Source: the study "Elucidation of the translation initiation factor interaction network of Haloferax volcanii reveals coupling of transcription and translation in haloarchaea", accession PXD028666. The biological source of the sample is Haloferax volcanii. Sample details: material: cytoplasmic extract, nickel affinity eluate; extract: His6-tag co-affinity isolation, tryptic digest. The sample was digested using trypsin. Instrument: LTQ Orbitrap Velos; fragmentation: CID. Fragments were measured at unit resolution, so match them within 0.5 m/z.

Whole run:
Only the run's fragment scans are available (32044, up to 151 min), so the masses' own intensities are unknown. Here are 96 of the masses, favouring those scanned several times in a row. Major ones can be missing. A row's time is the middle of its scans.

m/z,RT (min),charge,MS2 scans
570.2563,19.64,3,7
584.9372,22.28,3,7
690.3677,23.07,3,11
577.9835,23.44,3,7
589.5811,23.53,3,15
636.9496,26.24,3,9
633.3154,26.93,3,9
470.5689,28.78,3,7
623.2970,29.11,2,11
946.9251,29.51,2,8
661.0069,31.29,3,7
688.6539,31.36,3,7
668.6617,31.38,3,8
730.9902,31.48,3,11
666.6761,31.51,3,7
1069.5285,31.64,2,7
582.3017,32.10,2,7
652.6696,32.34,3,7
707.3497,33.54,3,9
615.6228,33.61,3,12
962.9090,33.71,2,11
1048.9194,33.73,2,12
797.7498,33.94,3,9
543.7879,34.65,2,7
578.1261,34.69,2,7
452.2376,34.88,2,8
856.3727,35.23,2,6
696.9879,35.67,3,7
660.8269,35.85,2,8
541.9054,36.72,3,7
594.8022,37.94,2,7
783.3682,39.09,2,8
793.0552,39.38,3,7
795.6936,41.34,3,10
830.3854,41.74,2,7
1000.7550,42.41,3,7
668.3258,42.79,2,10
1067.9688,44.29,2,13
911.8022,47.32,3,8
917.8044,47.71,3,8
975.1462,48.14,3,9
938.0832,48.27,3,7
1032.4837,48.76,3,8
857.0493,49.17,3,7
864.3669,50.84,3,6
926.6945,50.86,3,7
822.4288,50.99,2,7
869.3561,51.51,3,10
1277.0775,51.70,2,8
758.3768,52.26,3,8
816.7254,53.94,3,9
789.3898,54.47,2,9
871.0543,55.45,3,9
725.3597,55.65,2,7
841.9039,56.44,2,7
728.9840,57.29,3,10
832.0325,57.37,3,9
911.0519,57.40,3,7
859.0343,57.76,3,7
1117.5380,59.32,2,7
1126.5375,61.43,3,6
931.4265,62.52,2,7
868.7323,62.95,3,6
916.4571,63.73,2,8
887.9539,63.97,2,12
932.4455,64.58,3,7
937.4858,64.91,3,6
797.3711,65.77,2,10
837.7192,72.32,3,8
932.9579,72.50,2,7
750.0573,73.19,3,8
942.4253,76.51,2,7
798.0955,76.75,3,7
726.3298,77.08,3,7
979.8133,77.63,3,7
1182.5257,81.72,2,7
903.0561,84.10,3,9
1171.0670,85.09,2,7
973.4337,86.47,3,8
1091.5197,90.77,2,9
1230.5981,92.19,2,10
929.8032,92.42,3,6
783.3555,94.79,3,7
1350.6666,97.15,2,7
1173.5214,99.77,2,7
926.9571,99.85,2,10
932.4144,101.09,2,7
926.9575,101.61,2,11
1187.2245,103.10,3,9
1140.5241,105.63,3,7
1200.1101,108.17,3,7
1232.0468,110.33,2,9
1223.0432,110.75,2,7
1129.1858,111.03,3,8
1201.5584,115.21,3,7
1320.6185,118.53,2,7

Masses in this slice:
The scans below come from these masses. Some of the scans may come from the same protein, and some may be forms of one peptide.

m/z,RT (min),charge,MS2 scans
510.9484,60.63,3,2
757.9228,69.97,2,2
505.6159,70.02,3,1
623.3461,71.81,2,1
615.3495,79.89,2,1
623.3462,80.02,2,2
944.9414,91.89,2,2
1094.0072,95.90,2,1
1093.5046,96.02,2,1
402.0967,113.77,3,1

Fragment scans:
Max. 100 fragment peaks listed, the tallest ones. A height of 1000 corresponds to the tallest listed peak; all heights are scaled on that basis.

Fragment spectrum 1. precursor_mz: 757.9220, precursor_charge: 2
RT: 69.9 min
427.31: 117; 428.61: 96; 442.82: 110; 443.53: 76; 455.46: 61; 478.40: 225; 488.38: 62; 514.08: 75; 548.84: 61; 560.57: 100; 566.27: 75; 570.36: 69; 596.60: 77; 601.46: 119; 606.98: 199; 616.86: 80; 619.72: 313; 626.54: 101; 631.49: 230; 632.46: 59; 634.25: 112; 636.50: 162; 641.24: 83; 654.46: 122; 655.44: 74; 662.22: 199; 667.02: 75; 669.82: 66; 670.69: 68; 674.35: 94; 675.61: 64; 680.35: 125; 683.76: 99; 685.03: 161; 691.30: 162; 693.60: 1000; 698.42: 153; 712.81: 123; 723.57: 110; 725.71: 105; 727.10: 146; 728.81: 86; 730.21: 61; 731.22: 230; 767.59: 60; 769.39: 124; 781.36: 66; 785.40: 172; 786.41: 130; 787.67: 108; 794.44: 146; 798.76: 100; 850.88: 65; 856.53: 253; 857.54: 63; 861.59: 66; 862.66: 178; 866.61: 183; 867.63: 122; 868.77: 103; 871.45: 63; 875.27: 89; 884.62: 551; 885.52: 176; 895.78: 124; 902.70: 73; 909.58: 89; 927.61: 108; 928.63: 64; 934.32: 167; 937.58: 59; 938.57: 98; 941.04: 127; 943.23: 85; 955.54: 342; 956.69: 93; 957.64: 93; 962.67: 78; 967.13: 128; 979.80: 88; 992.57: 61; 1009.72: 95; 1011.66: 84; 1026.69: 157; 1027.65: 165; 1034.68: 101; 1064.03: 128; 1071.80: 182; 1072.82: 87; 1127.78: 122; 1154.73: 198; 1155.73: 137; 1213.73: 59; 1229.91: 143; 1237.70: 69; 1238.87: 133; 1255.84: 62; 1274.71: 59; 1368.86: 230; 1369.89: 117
Fragment annotation: 560.57 y5 | 631.49 y6 +A | 861.59 y8 +MV | 1071.80 y10 +PI | 1229.91 y12 +GT | 693.60 y13^2 +R | 654.46 b6 | 884.62 b8 +MV | 955.54 b9 +A | 1026.69 b10 +A | 1154.73 b11 +Q | 1255.84 b12 +T | 1368.86 b13 +L | 957.64 y9-NH3 | 427.31 b4-NH3 | 636.50 b6-H2O | 767.59 b7-H2O | 866.61 b8-H2O | 937.58 b9-H2O | 938.57 b9-NH3 | 1237.70 b12-H2O | 626.54 a6 | 632.46 y6+i | 867.63 b8-H2O+i | 885.52 b8+i | 1072.82 y10+i | 1369.89 b13+i
Proposed sequence: ERGTPIMVAAQTLK - 99%
Protein: Ribose 1,5-bisphosphate isomerase (HVO_0966, D4GV73)

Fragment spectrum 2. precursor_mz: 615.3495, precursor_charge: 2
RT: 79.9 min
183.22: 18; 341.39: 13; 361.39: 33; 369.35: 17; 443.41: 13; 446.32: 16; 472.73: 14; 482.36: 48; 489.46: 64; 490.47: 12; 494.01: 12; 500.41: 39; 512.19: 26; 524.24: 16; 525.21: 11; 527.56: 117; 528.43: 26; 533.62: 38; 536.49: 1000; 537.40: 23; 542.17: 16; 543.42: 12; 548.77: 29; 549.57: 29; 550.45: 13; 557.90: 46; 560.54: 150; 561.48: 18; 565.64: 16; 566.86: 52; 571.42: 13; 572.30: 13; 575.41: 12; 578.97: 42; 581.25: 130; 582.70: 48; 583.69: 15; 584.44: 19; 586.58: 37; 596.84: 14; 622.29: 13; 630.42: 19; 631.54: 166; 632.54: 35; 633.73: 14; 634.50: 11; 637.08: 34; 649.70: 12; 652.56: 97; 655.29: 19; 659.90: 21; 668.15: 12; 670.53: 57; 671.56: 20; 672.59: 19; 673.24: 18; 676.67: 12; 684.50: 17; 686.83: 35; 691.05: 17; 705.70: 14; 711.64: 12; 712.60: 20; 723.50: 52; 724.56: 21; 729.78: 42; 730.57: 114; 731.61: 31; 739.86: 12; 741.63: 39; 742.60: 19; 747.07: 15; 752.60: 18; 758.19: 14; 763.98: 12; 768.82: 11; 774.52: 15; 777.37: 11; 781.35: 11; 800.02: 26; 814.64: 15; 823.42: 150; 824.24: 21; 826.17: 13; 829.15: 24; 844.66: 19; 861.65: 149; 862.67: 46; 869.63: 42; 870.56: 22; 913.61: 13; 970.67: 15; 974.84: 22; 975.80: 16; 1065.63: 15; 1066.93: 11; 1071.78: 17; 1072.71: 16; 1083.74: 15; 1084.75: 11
Compared with scan 1, the neutral mass is about 285.14 Da lighter. Recurring here: scan 1's y5, y6 and y8. Moved by the same mass: scan 1's b9 to 670.53 (b7 here), b10 to 741.63 (b8 here), b11 to 869.63 (b9 here).
Fragment annotation: 361.39 y3 +TLK | 489.46 y4 +Q | 560.54 y5 +A | 631.54 y6 +A | 730.57 y7 +V | 861.65 y8 +M | 974.84 y9 +I | 536.49 y10^2 +P | 500.41 b5 | 670.53 b7 +VA | 741.63 b8 +A | 869.63 b9 +Q | 527.56 y10-H2O^2 | 482.36 b5-H2O | 652.56 b7-H2O | 723.50 b8-H2O | 490.47 y4+i | 561.48 y5+i | 632.54 y6+i | 671.56 b7+i | 731.61 y7+i | 742.60 b8+i | 862.67 y8+i | 870.56 b9+i | 975.80 y9+i
Proposed sequence: GTPIMVAAQTLK - 99%
Protein: Ribose 1,5-bisphosphate isomerase (HVO_0966, D4GV73)

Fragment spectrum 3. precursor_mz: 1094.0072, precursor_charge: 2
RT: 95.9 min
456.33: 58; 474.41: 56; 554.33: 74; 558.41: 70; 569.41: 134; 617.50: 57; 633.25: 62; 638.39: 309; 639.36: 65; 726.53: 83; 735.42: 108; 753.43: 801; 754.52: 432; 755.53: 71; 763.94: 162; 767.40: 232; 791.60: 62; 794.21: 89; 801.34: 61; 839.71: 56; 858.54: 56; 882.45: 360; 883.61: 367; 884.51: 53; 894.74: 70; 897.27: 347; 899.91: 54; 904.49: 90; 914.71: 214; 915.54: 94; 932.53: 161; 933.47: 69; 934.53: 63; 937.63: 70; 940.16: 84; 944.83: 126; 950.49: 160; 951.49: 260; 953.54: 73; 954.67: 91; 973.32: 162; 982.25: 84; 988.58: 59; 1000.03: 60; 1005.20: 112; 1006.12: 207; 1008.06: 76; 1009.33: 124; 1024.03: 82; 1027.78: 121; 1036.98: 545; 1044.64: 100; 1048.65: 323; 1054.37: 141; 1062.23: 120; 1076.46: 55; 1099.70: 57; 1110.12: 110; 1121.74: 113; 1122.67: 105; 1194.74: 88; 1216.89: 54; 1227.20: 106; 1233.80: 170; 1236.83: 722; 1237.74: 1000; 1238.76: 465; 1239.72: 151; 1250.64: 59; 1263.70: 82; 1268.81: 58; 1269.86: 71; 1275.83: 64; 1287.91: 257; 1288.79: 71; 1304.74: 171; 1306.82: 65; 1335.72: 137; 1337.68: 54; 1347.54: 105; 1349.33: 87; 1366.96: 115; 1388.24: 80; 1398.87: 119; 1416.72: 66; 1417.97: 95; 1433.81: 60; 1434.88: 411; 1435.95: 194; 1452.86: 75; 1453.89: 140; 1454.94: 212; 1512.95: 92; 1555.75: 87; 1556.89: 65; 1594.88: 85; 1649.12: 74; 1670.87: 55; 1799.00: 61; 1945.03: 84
Fragment annotation: 569.41 y5 | 753.43 y7 +PS | 882.45 y8 +E | 953.54 y9 +A | 1236.83 y11 +PW | 1452.86 y13 +SE | 633.25 b6 | 950.49 b9 +TSE | 1233.80 b11 +PW | 1304.74 b12 +A | 1433.81 b13 +E | 638.39 y6-H2O | 735.42 y7-H2O | 558.41 b5-H2O | 932.53 b9-H2O | 754.52 y7+i | 933.47 b9-H2O+i
Proposed sequence: ELFGEGTSEPWAEPSPRAEP as its M+1 isotope - 90%
Protein: Ribose 1,5-bisphosphate isomerase (HVO_0966, D4GV73)

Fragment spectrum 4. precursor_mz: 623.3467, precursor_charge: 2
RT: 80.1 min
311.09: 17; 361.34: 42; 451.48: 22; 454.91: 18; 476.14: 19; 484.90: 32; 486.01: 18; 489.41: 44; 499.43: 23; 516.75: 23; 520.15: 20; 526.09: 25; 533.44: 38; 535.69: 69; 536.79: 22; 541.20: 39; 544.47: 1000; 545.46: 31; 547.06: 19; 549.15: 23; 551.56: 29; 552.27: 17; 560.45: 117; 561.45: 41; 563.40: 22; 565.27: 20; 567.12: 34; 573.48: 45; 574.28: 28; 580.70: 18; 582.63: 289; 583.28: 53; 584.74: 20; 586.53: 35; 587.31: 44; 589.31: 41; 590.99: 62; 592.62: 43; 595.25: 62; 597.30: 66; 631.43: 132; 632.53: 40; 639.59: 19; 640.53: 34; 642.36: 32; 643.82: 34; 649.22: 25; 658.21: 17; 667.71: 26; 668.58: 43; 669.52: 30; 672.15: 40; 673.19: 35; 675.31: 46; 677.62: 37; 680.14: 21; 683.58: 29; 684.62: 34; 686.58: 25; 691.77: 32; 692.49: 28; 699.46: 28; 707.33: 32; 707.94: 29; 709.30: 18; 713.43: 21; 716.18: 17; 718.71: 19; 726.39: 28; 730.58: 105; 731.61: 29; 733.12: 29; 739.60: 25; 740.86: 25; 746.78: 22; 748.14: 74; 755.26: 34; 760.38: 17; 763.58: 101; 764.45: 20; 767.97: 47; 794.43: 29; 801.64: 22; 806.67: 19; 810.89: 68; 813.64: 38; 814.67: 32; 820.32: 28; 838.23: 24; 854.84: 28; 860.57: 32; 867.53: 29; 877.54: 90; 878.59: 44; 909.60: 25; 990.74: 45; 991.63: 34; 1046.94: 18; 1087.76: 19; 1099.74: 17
Compared with scan 2, the neutral mass is about 15.99 Da heavier. Shared peaks include scan 2's y3, y4, y5, y6 and y7. Shifted by that mass, divided by the ion's charge: scan 2's y8 to 877.54, y9 to 990.74, y10^2 to 544.47.
Fragment annotation: 361.34 y3 +TLK | 489.41 y4 +Q | 560.45 y5 +A | 631.43 y6 +A | 730.58 y7 +V | 877.54 y8 +M[Oxidation] | 990.74 y9 +I | 544.47 y10^2 +P | 860.57 y8-NH3 | 867.53 b9-H2O | 561.45 y5+i | 632.53 y6+i | 731.61 y7+i | 878.59 y8+i | 991.63 y9+i
Proposed sequence: GTPIM[Oxidation]VAAQTLK - 99%
Protein: Ribose 1,5-bisphosphate isomerase (HVO_0966, D4GV73)

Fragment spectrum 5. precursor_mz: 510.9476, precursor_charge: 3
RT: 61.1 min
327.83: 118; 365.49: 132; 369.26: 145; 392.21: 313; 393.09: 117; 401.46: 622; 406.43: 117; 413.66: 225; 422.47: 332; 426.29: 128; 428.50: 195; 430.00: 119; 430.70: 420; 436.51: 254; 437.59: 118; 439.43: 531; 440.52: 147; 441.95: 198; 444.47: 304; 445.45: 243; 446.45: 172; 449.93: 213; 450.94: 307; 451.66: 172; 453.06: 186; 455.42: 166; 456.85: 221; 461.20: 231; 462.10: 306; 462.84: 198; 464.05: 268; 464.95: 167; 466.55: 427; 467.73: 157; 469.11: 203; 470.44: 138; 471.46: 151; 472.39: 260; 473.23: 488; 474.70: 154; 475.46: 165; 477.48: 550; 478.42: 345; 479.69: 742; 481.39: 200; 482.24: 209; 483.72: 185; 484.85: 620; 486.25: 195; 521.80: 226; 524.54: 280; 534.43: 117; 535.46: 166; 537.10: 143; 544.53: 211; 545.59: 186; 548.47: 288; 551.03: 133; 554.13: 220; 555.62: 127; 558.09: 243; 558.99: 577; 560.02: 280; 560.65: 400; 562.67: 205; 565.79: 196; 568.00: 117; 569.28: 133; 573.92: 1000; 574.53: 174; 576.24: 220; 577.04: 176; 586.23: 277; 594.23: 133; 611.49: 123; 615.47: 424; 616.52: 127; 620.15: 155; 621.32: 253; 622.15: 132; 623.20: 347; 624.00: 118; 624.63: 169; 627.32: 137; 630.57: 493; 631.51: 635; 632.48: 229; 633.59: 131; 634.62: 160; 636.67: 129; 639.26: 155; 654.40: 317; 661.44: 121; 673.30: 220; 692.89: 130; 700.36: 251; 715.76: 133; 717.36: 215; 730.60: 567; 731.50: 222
Compared with scan 1, this peptide measures about 15.99 Da heavier. The peaks in common include that scan's b6, y5 and y6.
Fragment annotation: 560.65 y5 | 631.51 y6 +A | 730.60 y7 +V | 439.43 y8^2 +M[Oxidation] | 444.47 b4 | 654.40 b6 +PI | 401.46 b7^2 +M[Oxidation] | 450.94 b8^2 +V | 632.48 y6+i | 731.50 y7+i
Proposed sequence: ERGTPIM[Oxidation]VAAQTLK - 99%
Protein: Ribose 1,5-bisphosphate isomerase (HVO_0966, D4GV73)

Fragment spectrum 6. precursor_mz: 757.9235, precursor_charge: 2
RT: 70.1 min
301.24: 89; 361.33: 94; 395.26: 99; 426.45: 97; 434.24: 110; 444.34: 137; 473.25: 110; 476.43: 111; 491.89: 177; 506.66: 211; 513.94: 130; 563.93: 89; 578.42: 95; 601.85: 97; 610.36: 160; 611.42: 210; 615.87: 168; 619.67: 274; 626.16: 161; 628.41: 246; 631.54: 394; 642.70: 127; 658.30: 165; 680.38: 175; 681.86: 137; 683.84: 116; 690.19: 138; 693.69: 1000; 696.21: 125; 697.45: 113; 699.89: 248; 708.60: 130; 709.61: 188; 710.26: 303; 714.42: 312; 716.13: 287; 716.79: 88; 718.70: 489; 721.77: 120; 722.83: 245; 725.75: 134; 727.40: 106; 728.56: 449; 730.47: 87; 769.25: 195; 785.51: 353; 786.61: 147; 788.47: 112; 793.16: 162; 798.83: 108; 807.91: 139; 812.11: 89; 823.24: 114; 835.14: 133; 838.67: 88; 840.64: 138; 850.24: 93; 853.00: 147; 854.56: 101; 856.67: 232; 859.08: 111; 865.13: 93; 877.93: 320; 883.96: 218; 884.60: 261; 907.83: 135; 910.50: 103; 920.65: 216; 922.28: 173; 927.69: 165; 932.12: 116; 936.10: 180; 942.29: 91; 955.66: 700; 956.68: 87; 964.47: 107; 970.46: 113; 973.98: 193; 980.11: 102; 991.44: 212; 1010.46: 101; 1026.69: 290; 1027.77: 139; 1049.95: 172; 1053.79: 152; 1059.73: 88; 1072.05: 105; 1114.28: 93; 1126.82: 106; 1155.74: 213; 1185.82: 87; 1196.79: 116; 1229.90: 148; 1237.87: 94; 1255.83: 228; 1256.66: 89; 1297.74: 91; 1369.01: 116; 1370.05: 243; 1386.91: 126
Same precursor as scan 1 and at about the same time. Shared peaks include scan 1's b8, b9, b10, b12, y6, y12 and y13^2.
Fragment annotation: 361.33 y3 +TLK | 631.54 y6 +AAQ | 1229.90 y12 | 693.69 y13^2 +R | 444.34 b4 | 785.51 b7 +PIM | 884.60 b8 +V | 955.66 b9 +A | 1026.69 b10 +A | 1255.83 b12 +QT | 1053.79 y10-H2O | 1155.74 y11-NH3 | 786.61 b7+i | 1027.77 b10+i | 1256.66 b12+i
Proposed sequence: ERGTPIMVAAQTLK - 99%
Protein: Ribose 1,5-bisphosphate isomerase (HVO_0966, D4GV73)

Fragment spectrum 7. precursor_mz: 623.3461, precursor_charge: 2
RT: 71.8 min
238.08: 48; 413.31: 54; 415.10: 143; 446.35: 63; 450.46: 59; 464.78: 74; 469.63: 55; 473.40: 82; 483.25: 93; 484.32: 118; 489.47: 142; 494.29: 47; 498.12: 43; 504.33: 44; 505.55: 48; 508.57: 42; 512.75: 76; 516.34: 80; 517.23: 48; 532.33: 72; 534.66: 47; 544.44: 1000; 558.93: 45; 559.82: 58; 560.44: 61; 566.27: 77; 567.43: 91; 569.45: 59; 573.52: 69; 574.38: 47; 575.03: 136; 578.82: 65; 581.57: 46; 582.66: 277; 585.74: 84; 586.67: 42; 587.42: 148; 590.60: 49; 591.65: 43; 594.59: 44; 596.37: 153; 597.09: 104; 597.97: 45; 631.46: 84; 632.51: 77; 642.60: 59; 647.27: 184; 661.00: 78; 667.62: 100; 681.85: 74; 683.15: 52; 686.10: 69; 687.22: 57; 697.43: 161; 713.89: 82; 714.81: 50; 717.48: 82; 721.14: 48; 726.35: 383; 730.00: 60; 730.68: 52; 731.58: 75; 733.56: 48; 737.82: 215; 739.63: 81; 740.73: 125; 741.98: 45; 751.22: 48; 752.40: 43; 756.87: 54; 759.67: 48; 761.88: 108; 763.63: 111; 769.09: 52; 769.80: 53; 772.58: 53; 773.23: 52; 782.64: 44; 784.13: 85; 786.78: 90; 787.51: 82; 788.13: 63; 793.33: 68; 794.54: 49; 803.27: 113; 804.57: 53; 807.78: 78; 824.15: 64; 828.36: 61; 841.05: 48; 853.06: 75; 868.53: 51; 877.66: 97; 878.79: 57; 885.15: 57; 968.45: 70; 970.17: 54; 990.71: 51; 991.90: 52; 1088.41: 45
The same precursor as scan 4, but 8 min earlier. Recurring here: scan 4's y4, y5, y6, y7, y8, y9 and y10^2.
Fragment annotation: 489.47 y4 | 560.44 y5 +A | 631.46 y6 +A | 730.68 y7 +V | 877.66 y8 +M[Oxidation] | 990.71 y9 +I | 544.44 y10^2 +P | 516.34 b5 | 739.63 b8-H2O | 868.53 b9-NH3 | 587.42 a6 | 878.79 y8+i
Proposed sequence: GTPIM[Oxidation]VAAQTLK - 99%
Protein: Ribose 1,5-bisphosphate isomerase (HVO_0966, D4GV73)

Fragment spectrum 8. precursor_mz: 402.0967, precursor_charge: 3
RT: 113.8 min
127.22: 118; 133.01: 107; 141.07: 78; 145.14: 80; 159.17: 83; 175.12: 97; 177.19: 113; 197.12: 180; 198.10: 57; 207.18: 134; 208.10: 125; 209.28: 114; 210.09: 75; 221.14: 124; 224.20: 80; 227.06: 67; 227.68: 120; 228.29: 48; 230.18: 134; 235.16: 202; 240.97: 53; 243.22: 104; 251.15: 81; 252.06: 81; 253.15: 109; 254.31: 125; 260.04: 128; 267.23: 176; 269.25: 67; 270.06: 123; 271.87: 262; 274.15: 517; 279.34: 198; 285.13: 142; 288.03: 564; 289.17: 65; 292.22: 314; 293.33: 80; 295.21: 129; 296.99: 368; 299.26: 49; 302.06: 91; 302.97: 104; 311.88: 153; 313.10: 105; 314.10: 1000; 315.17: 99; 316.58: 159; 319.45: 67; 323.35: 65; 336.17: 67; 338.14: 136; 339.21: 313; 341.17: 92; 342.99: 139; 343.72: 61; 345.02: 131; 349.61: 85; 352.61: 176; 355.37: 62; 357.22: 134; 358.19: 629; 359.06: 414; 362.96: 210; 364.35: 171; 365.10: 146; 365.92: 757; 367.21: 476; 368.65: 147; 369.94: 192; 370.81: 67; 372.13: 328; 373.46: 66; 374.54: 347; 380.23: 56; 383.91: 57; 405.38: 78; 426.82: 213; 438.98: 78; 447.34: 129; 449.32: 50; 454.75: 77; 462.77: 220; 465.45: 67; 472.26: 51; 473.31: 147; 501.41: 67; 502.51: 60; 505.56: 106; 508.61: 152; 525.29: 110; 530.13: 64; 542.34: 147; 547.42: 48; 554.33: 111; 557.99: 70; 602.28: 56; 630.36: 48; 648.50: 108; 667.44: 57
Fragment annotation: nothing assigned
Proposed sequence: none found

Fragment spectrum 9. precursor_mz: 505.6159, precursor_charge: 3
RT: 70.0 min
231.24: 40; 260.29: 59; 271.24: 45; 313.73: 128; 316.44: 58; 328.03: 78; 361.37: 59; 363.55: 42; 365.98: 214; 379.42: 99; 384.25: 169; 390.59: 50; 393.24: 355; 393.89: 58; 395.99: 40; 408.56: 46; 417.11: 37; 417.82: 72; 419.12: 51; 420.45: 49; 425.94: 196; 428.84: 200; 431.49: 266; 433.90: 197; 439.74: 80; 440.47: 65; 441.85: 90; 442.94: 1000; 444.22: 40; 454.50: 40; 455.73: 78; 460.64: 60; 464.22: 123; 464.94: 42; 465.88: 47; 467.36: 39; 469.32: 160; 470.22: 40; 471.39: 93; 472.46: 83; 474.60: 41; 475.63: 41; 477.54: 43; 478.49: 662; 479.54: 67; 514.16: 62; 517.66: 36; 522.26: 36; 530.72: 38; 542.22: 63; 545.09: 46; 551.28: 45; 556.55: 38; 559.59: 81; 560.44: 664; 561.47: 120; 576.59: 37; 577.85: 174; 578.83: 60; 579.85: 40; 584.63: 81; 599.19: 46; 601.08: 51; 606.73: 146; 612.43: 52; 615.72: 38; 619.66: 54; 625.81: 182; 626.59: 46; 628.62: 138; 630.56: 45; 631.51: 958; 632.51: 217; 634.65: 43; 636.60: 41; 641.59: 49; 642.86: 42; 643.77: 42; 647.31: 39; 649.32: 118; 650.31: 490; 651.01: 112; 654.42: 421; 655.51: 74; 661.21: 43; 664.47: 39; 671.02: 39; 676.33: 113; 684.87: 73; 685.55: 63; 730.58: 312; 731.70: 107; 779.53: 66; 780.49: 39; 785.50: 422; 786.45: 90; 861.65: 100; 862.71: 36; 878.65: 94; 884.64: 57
The same neutral mass as scan 1, at another charge and at about the same time. Shared peaks include that scan's b6, b8, y5, y6 and y8.
Fragment annotation: 260.29 y2 +LK | 361.37 y3 +T | 560.44 y5 +AQ | 631.51 y6 +A | 730.58 y7 +V | 365.98 y7^2 | 861.65 y8 +M | 431.49 y8^2 | 444.22 b4 | 654.42 b6 +PI | 785.50 b7 +M | 393.24 b7^2 | 884.64 b8 +V | 442.94 b8^2 | 478.49 b9^2 +A | 577.85 b11^2 +AQ | 628.62 b12^2 +T | 471.39 y4-H2O | 384.25 b7-H2O^2 | 433.90 b8-H2O^2 | 469.32 b9-H2O^2 | 561.47 y5+i | 632.51 y6+i | 655.51 b6+i | 731.70 y7+i | 786.45 b7+i | 862.71 y8+i
Proposed sequence: ERGTPIMVAAQTLK - 99%
Protein: Ribose 1,5-bisphosphate isomerase (HVO_0966, D4GV73)

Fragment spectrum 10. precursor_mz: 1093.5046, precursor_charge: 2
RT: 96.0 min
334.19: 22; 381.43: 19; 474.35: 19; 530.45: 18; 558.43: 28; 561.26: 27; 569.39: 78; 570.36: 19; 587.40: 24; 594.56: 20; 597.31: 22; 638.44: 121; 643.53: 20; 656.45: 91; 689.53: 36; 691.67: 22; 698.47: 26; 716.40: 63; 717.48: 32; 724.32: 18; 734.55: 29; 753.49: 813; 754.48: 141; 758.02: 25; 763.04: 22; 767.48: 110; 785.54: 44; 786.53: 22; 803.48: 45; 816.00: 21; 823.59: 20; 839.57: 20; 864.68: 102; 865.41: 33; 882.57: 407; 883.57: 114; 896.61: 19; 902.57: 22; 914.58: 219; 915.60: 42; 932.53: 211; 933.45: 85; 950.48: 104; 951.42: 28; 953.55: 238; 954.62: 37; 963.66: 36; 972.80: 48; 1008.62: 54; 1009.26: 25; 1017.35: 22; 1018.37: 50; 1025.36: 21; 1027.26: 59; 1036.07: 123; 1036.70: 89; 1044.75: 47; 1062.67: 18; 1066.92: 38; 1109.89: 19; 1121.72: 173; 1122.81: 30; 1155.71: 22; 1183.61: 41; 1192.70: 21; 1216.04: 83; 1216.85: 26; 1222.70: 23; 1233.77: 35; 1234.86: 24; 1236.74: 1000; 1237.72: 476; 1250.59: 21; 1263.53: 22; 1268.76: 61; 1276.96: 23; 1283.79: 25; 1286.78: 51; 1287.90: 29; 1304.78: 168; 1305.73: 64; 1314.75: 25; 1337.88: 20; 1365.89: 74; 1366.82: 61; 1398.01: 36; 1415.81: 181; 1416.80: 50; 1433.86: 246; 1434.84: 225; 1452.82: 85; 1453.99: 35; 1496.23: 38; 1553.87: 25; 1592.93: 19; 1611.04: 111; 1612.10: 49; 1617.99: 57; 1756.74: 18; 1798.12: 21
Fragment annotation: 569.39 y5 | 656.45 y6 +S | 753.49 y7 +P | 882.57 y8 +E | 953.55 y9 +A | 1236.74 y11 +PW | 1365.89 y12 +E | 1452.82 y13 +S | 1553.87 y14 +T | 1611.04 y15 +G | 734.55 b7 | 950.48 b9 +SE | 1233.77 b11 +PW | 1304.78 b12 +A | 1433.86 b13 +E | 1036.07 b19^2 | 638.44 y6-H2O | 1121.72 y10-H2O | 1592.93 y15-H2O | 558.43 b5-H2O | 716.40 b7-H2O | 803.48 b8-H2O | 932.53 b9-H2O | 1286.78 b12-H2O | 1415.81 b13-H2O | 570.36 y5+i | 754.48 y7+i | 883.57 y8+i | 933.45 b9-H2O+i | 951.42 b9+i | 954.62 y9+i | 1122.81 y10-H2O+i | 1234.86 b11+i | 1237.72 y11+i | 1287.90 b12-H2O+i | 1305.73 b12+i | 1366.82 y12+i | 1416.80 b13-H2O+i | 1434.84 b13+i | 1453.99 y13+i | 1612.10 y15+i
Proposed sequence: ELFGEGTSEPWAEPSPRAEP - 99%
Protein: Ribose 1,5-bisphosphate isomerase (HVO_0966, D4GV73)

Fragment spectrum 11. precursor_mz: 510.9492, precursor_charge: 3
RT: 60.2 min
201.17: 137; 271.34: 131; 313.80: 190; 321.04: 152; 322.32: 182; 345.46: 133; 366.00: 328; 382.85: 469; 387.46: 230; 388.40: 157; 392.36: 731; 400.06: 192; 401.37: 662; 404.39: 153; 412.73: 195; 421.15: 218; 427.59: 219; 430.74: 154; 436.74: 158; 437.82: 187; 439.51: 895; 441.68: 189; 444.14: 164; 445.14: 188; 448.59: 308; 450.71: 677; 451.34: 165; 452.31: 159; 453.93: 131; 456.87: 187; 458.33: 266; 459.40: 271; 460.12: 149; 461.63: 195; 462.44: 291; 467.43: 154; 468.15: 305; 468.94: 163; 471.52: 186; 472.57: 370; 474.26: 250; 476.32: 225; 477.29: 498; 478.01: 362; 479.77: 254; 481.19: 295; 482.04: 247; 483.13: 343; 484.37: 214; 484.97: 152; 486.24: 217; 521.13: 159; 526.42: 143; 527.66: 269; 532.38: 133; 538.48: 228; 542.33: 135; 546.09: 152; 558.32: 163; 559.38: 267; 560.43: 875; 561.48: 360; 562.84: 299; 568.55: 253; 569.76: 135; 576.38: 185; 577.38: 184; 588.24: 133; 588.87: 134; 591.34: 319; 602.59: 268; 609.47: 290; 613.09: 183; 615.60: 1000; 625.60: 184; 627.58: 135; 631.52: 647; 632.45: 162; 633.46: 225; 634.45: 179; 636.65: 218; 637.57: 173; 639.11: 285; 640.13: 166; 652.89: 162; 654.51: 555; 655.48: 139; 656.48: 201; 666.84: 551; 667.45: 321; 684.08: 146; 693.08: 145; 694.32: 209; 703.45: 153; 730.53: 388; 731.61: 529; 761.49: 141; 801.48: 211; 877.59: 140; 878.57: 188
The same precursor as scan 5. Shared peaks include scan 5's b6, b7^2, b8^2, y5, y6, y7 and y8^2.
Fragment annotation: 560.43 y5 | 631.52 y6 +A | 730.53 y7 +V | 366.00 y7^2 | 877.59 y8 +M[Oxidation] | 439.51 y8^2 | 468.15 y13^3 | 654.51 b6 | 801.48 b7 +M[Oxidation] | 401.37 b7^2 | 450.71 b8^2 +V | 636.65 b12^2 | 561.48 y5+i | 632.45 y6+i | 655.48 b6+i
Proposed sequence: ERGTPIM[Oxidation]VAAQTLK - 99%
Protein: Ribose 1,5-bisphosphate isomerase (HVO_0966, D4GV73)

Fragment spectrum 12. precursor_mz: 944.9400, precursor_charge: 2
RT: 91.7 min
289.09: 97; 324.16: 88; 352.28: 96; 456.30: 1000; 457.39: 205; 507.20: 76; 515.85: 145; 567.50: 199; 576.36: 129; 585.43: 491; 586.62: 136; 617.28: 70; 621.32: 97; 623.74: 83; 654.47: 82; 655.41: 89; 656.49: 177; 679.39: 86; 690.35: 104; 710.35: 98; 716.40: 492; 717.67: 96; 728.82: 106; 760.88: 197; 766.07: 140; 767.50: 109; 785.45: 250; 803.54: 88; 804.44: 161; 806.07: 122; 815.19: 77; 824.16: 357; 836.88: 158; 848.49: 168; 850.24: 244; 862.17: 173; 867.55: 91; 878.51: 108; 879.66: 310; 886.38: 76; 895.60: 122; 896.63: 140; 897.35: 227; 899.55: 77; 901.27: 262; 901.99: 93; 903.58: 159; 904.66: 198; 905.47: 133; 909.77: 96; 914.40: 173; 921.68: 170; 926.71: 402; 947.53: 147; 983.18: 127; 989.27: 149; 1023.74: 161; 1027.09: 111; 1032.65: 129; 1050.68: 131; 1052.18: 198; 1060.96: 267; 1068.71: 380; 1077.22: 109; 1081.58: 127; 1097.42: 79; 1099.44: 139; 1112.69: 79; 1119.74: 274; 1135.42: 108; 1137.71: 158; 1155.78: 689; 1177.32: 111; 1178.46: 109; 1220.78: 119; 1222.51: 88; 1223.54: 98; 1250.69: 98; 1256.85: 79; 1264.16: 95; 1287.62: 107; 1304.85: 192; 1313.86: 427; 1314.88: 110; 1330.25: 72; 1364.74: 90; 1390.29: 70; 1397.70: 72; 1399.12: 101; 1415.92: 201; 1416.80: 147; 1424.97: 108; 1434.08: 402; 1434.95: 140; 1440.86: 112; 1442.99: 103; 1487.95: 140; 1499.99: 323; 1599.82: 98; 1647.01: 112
Against scan 10, this peptide measures about 297.13 Da lighter. Shared peaks include scan 10's b12 and b13. Shifted by that mass: scan 10's y7 to 456.30 (y4 here), y8 to 585.43 (y5 here), y9 to 656.49 (y6 here), y12 to 1068.71 (y9 here), y13 to 1155.78 (y10 here).
Fragment annotation: 456.30 y4 | 585.43 y5 +E | 656.49 y6 +A | 1068.71 y9 +EPW | 1155.78 y10 +S | 1256.85 y11 +T | 1313.86 y12 +G | 1442.99 y13 +E | 1499.99 y14 +G | 1647.01 y15 +F | 824.16 y15^2 | 576.36 b5 | 1304.85 b12 | 1434.08 b13 +E | 567.50 y5-H2O | 921.68 y8-H2O | 1050.68 y9-H2O | 1137.71 y10-H2O | 815.19 y15-H2O^2 | 716.40 b7-H2O | 803.54 b8-H2O | 1415.92 b13-H2O | 1599.82 b15-H2O | 457.39 y4+i | 586.62 y5+i | 1314.88 y12+i | 1416.80 b13-H2O+i | 1434.95 b13+i
Proposed sequence: ELFGEGTSEPWAEPSPR - 99%
Protein: Ribose 1,5-bisphosphate isomerase (HVO_0966, D4GV73)

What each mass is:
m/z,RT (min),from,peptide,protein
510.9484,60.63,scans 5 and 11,ERGTPIM[Oxidation]VAAQTLK,HVO_0966
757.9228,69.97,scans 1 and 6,ERGTPIMVAAQTLK,HVO_0966
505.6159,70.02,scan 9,ERGTPIMVAAQTLK,HVO_0966
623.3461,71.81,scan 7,GTPIM[Oxidation]VAAQTLK,HVO_0966
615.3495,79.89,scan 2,GTPIMVAAQTLK,HVO_0966
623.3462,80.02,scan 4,GTPIM[Oxidation]VAAQTLK,HVO_0966
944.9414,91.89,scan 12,ELFGEGTSEPWAEPSPR,HVO_0966
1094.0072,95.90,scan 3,ELFGEGTSEPWAEPSPRAEP as its M+1 isotope,HVO_0966
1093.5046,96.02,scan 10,ELFGEGTSEPWAEPSPRAEP,HVO_0966
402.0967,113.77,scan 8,unassigned,-

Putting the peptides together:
- Scans 1, 2, 3, 4, 5, 6, 7, 9, 10, 11 and 12: 4 peptides of Ribose 1,5-bisphosphate isomerase (HVO_0966, D4GV73). These scans cover residues 222-235 and 304-323 of its 323 residues.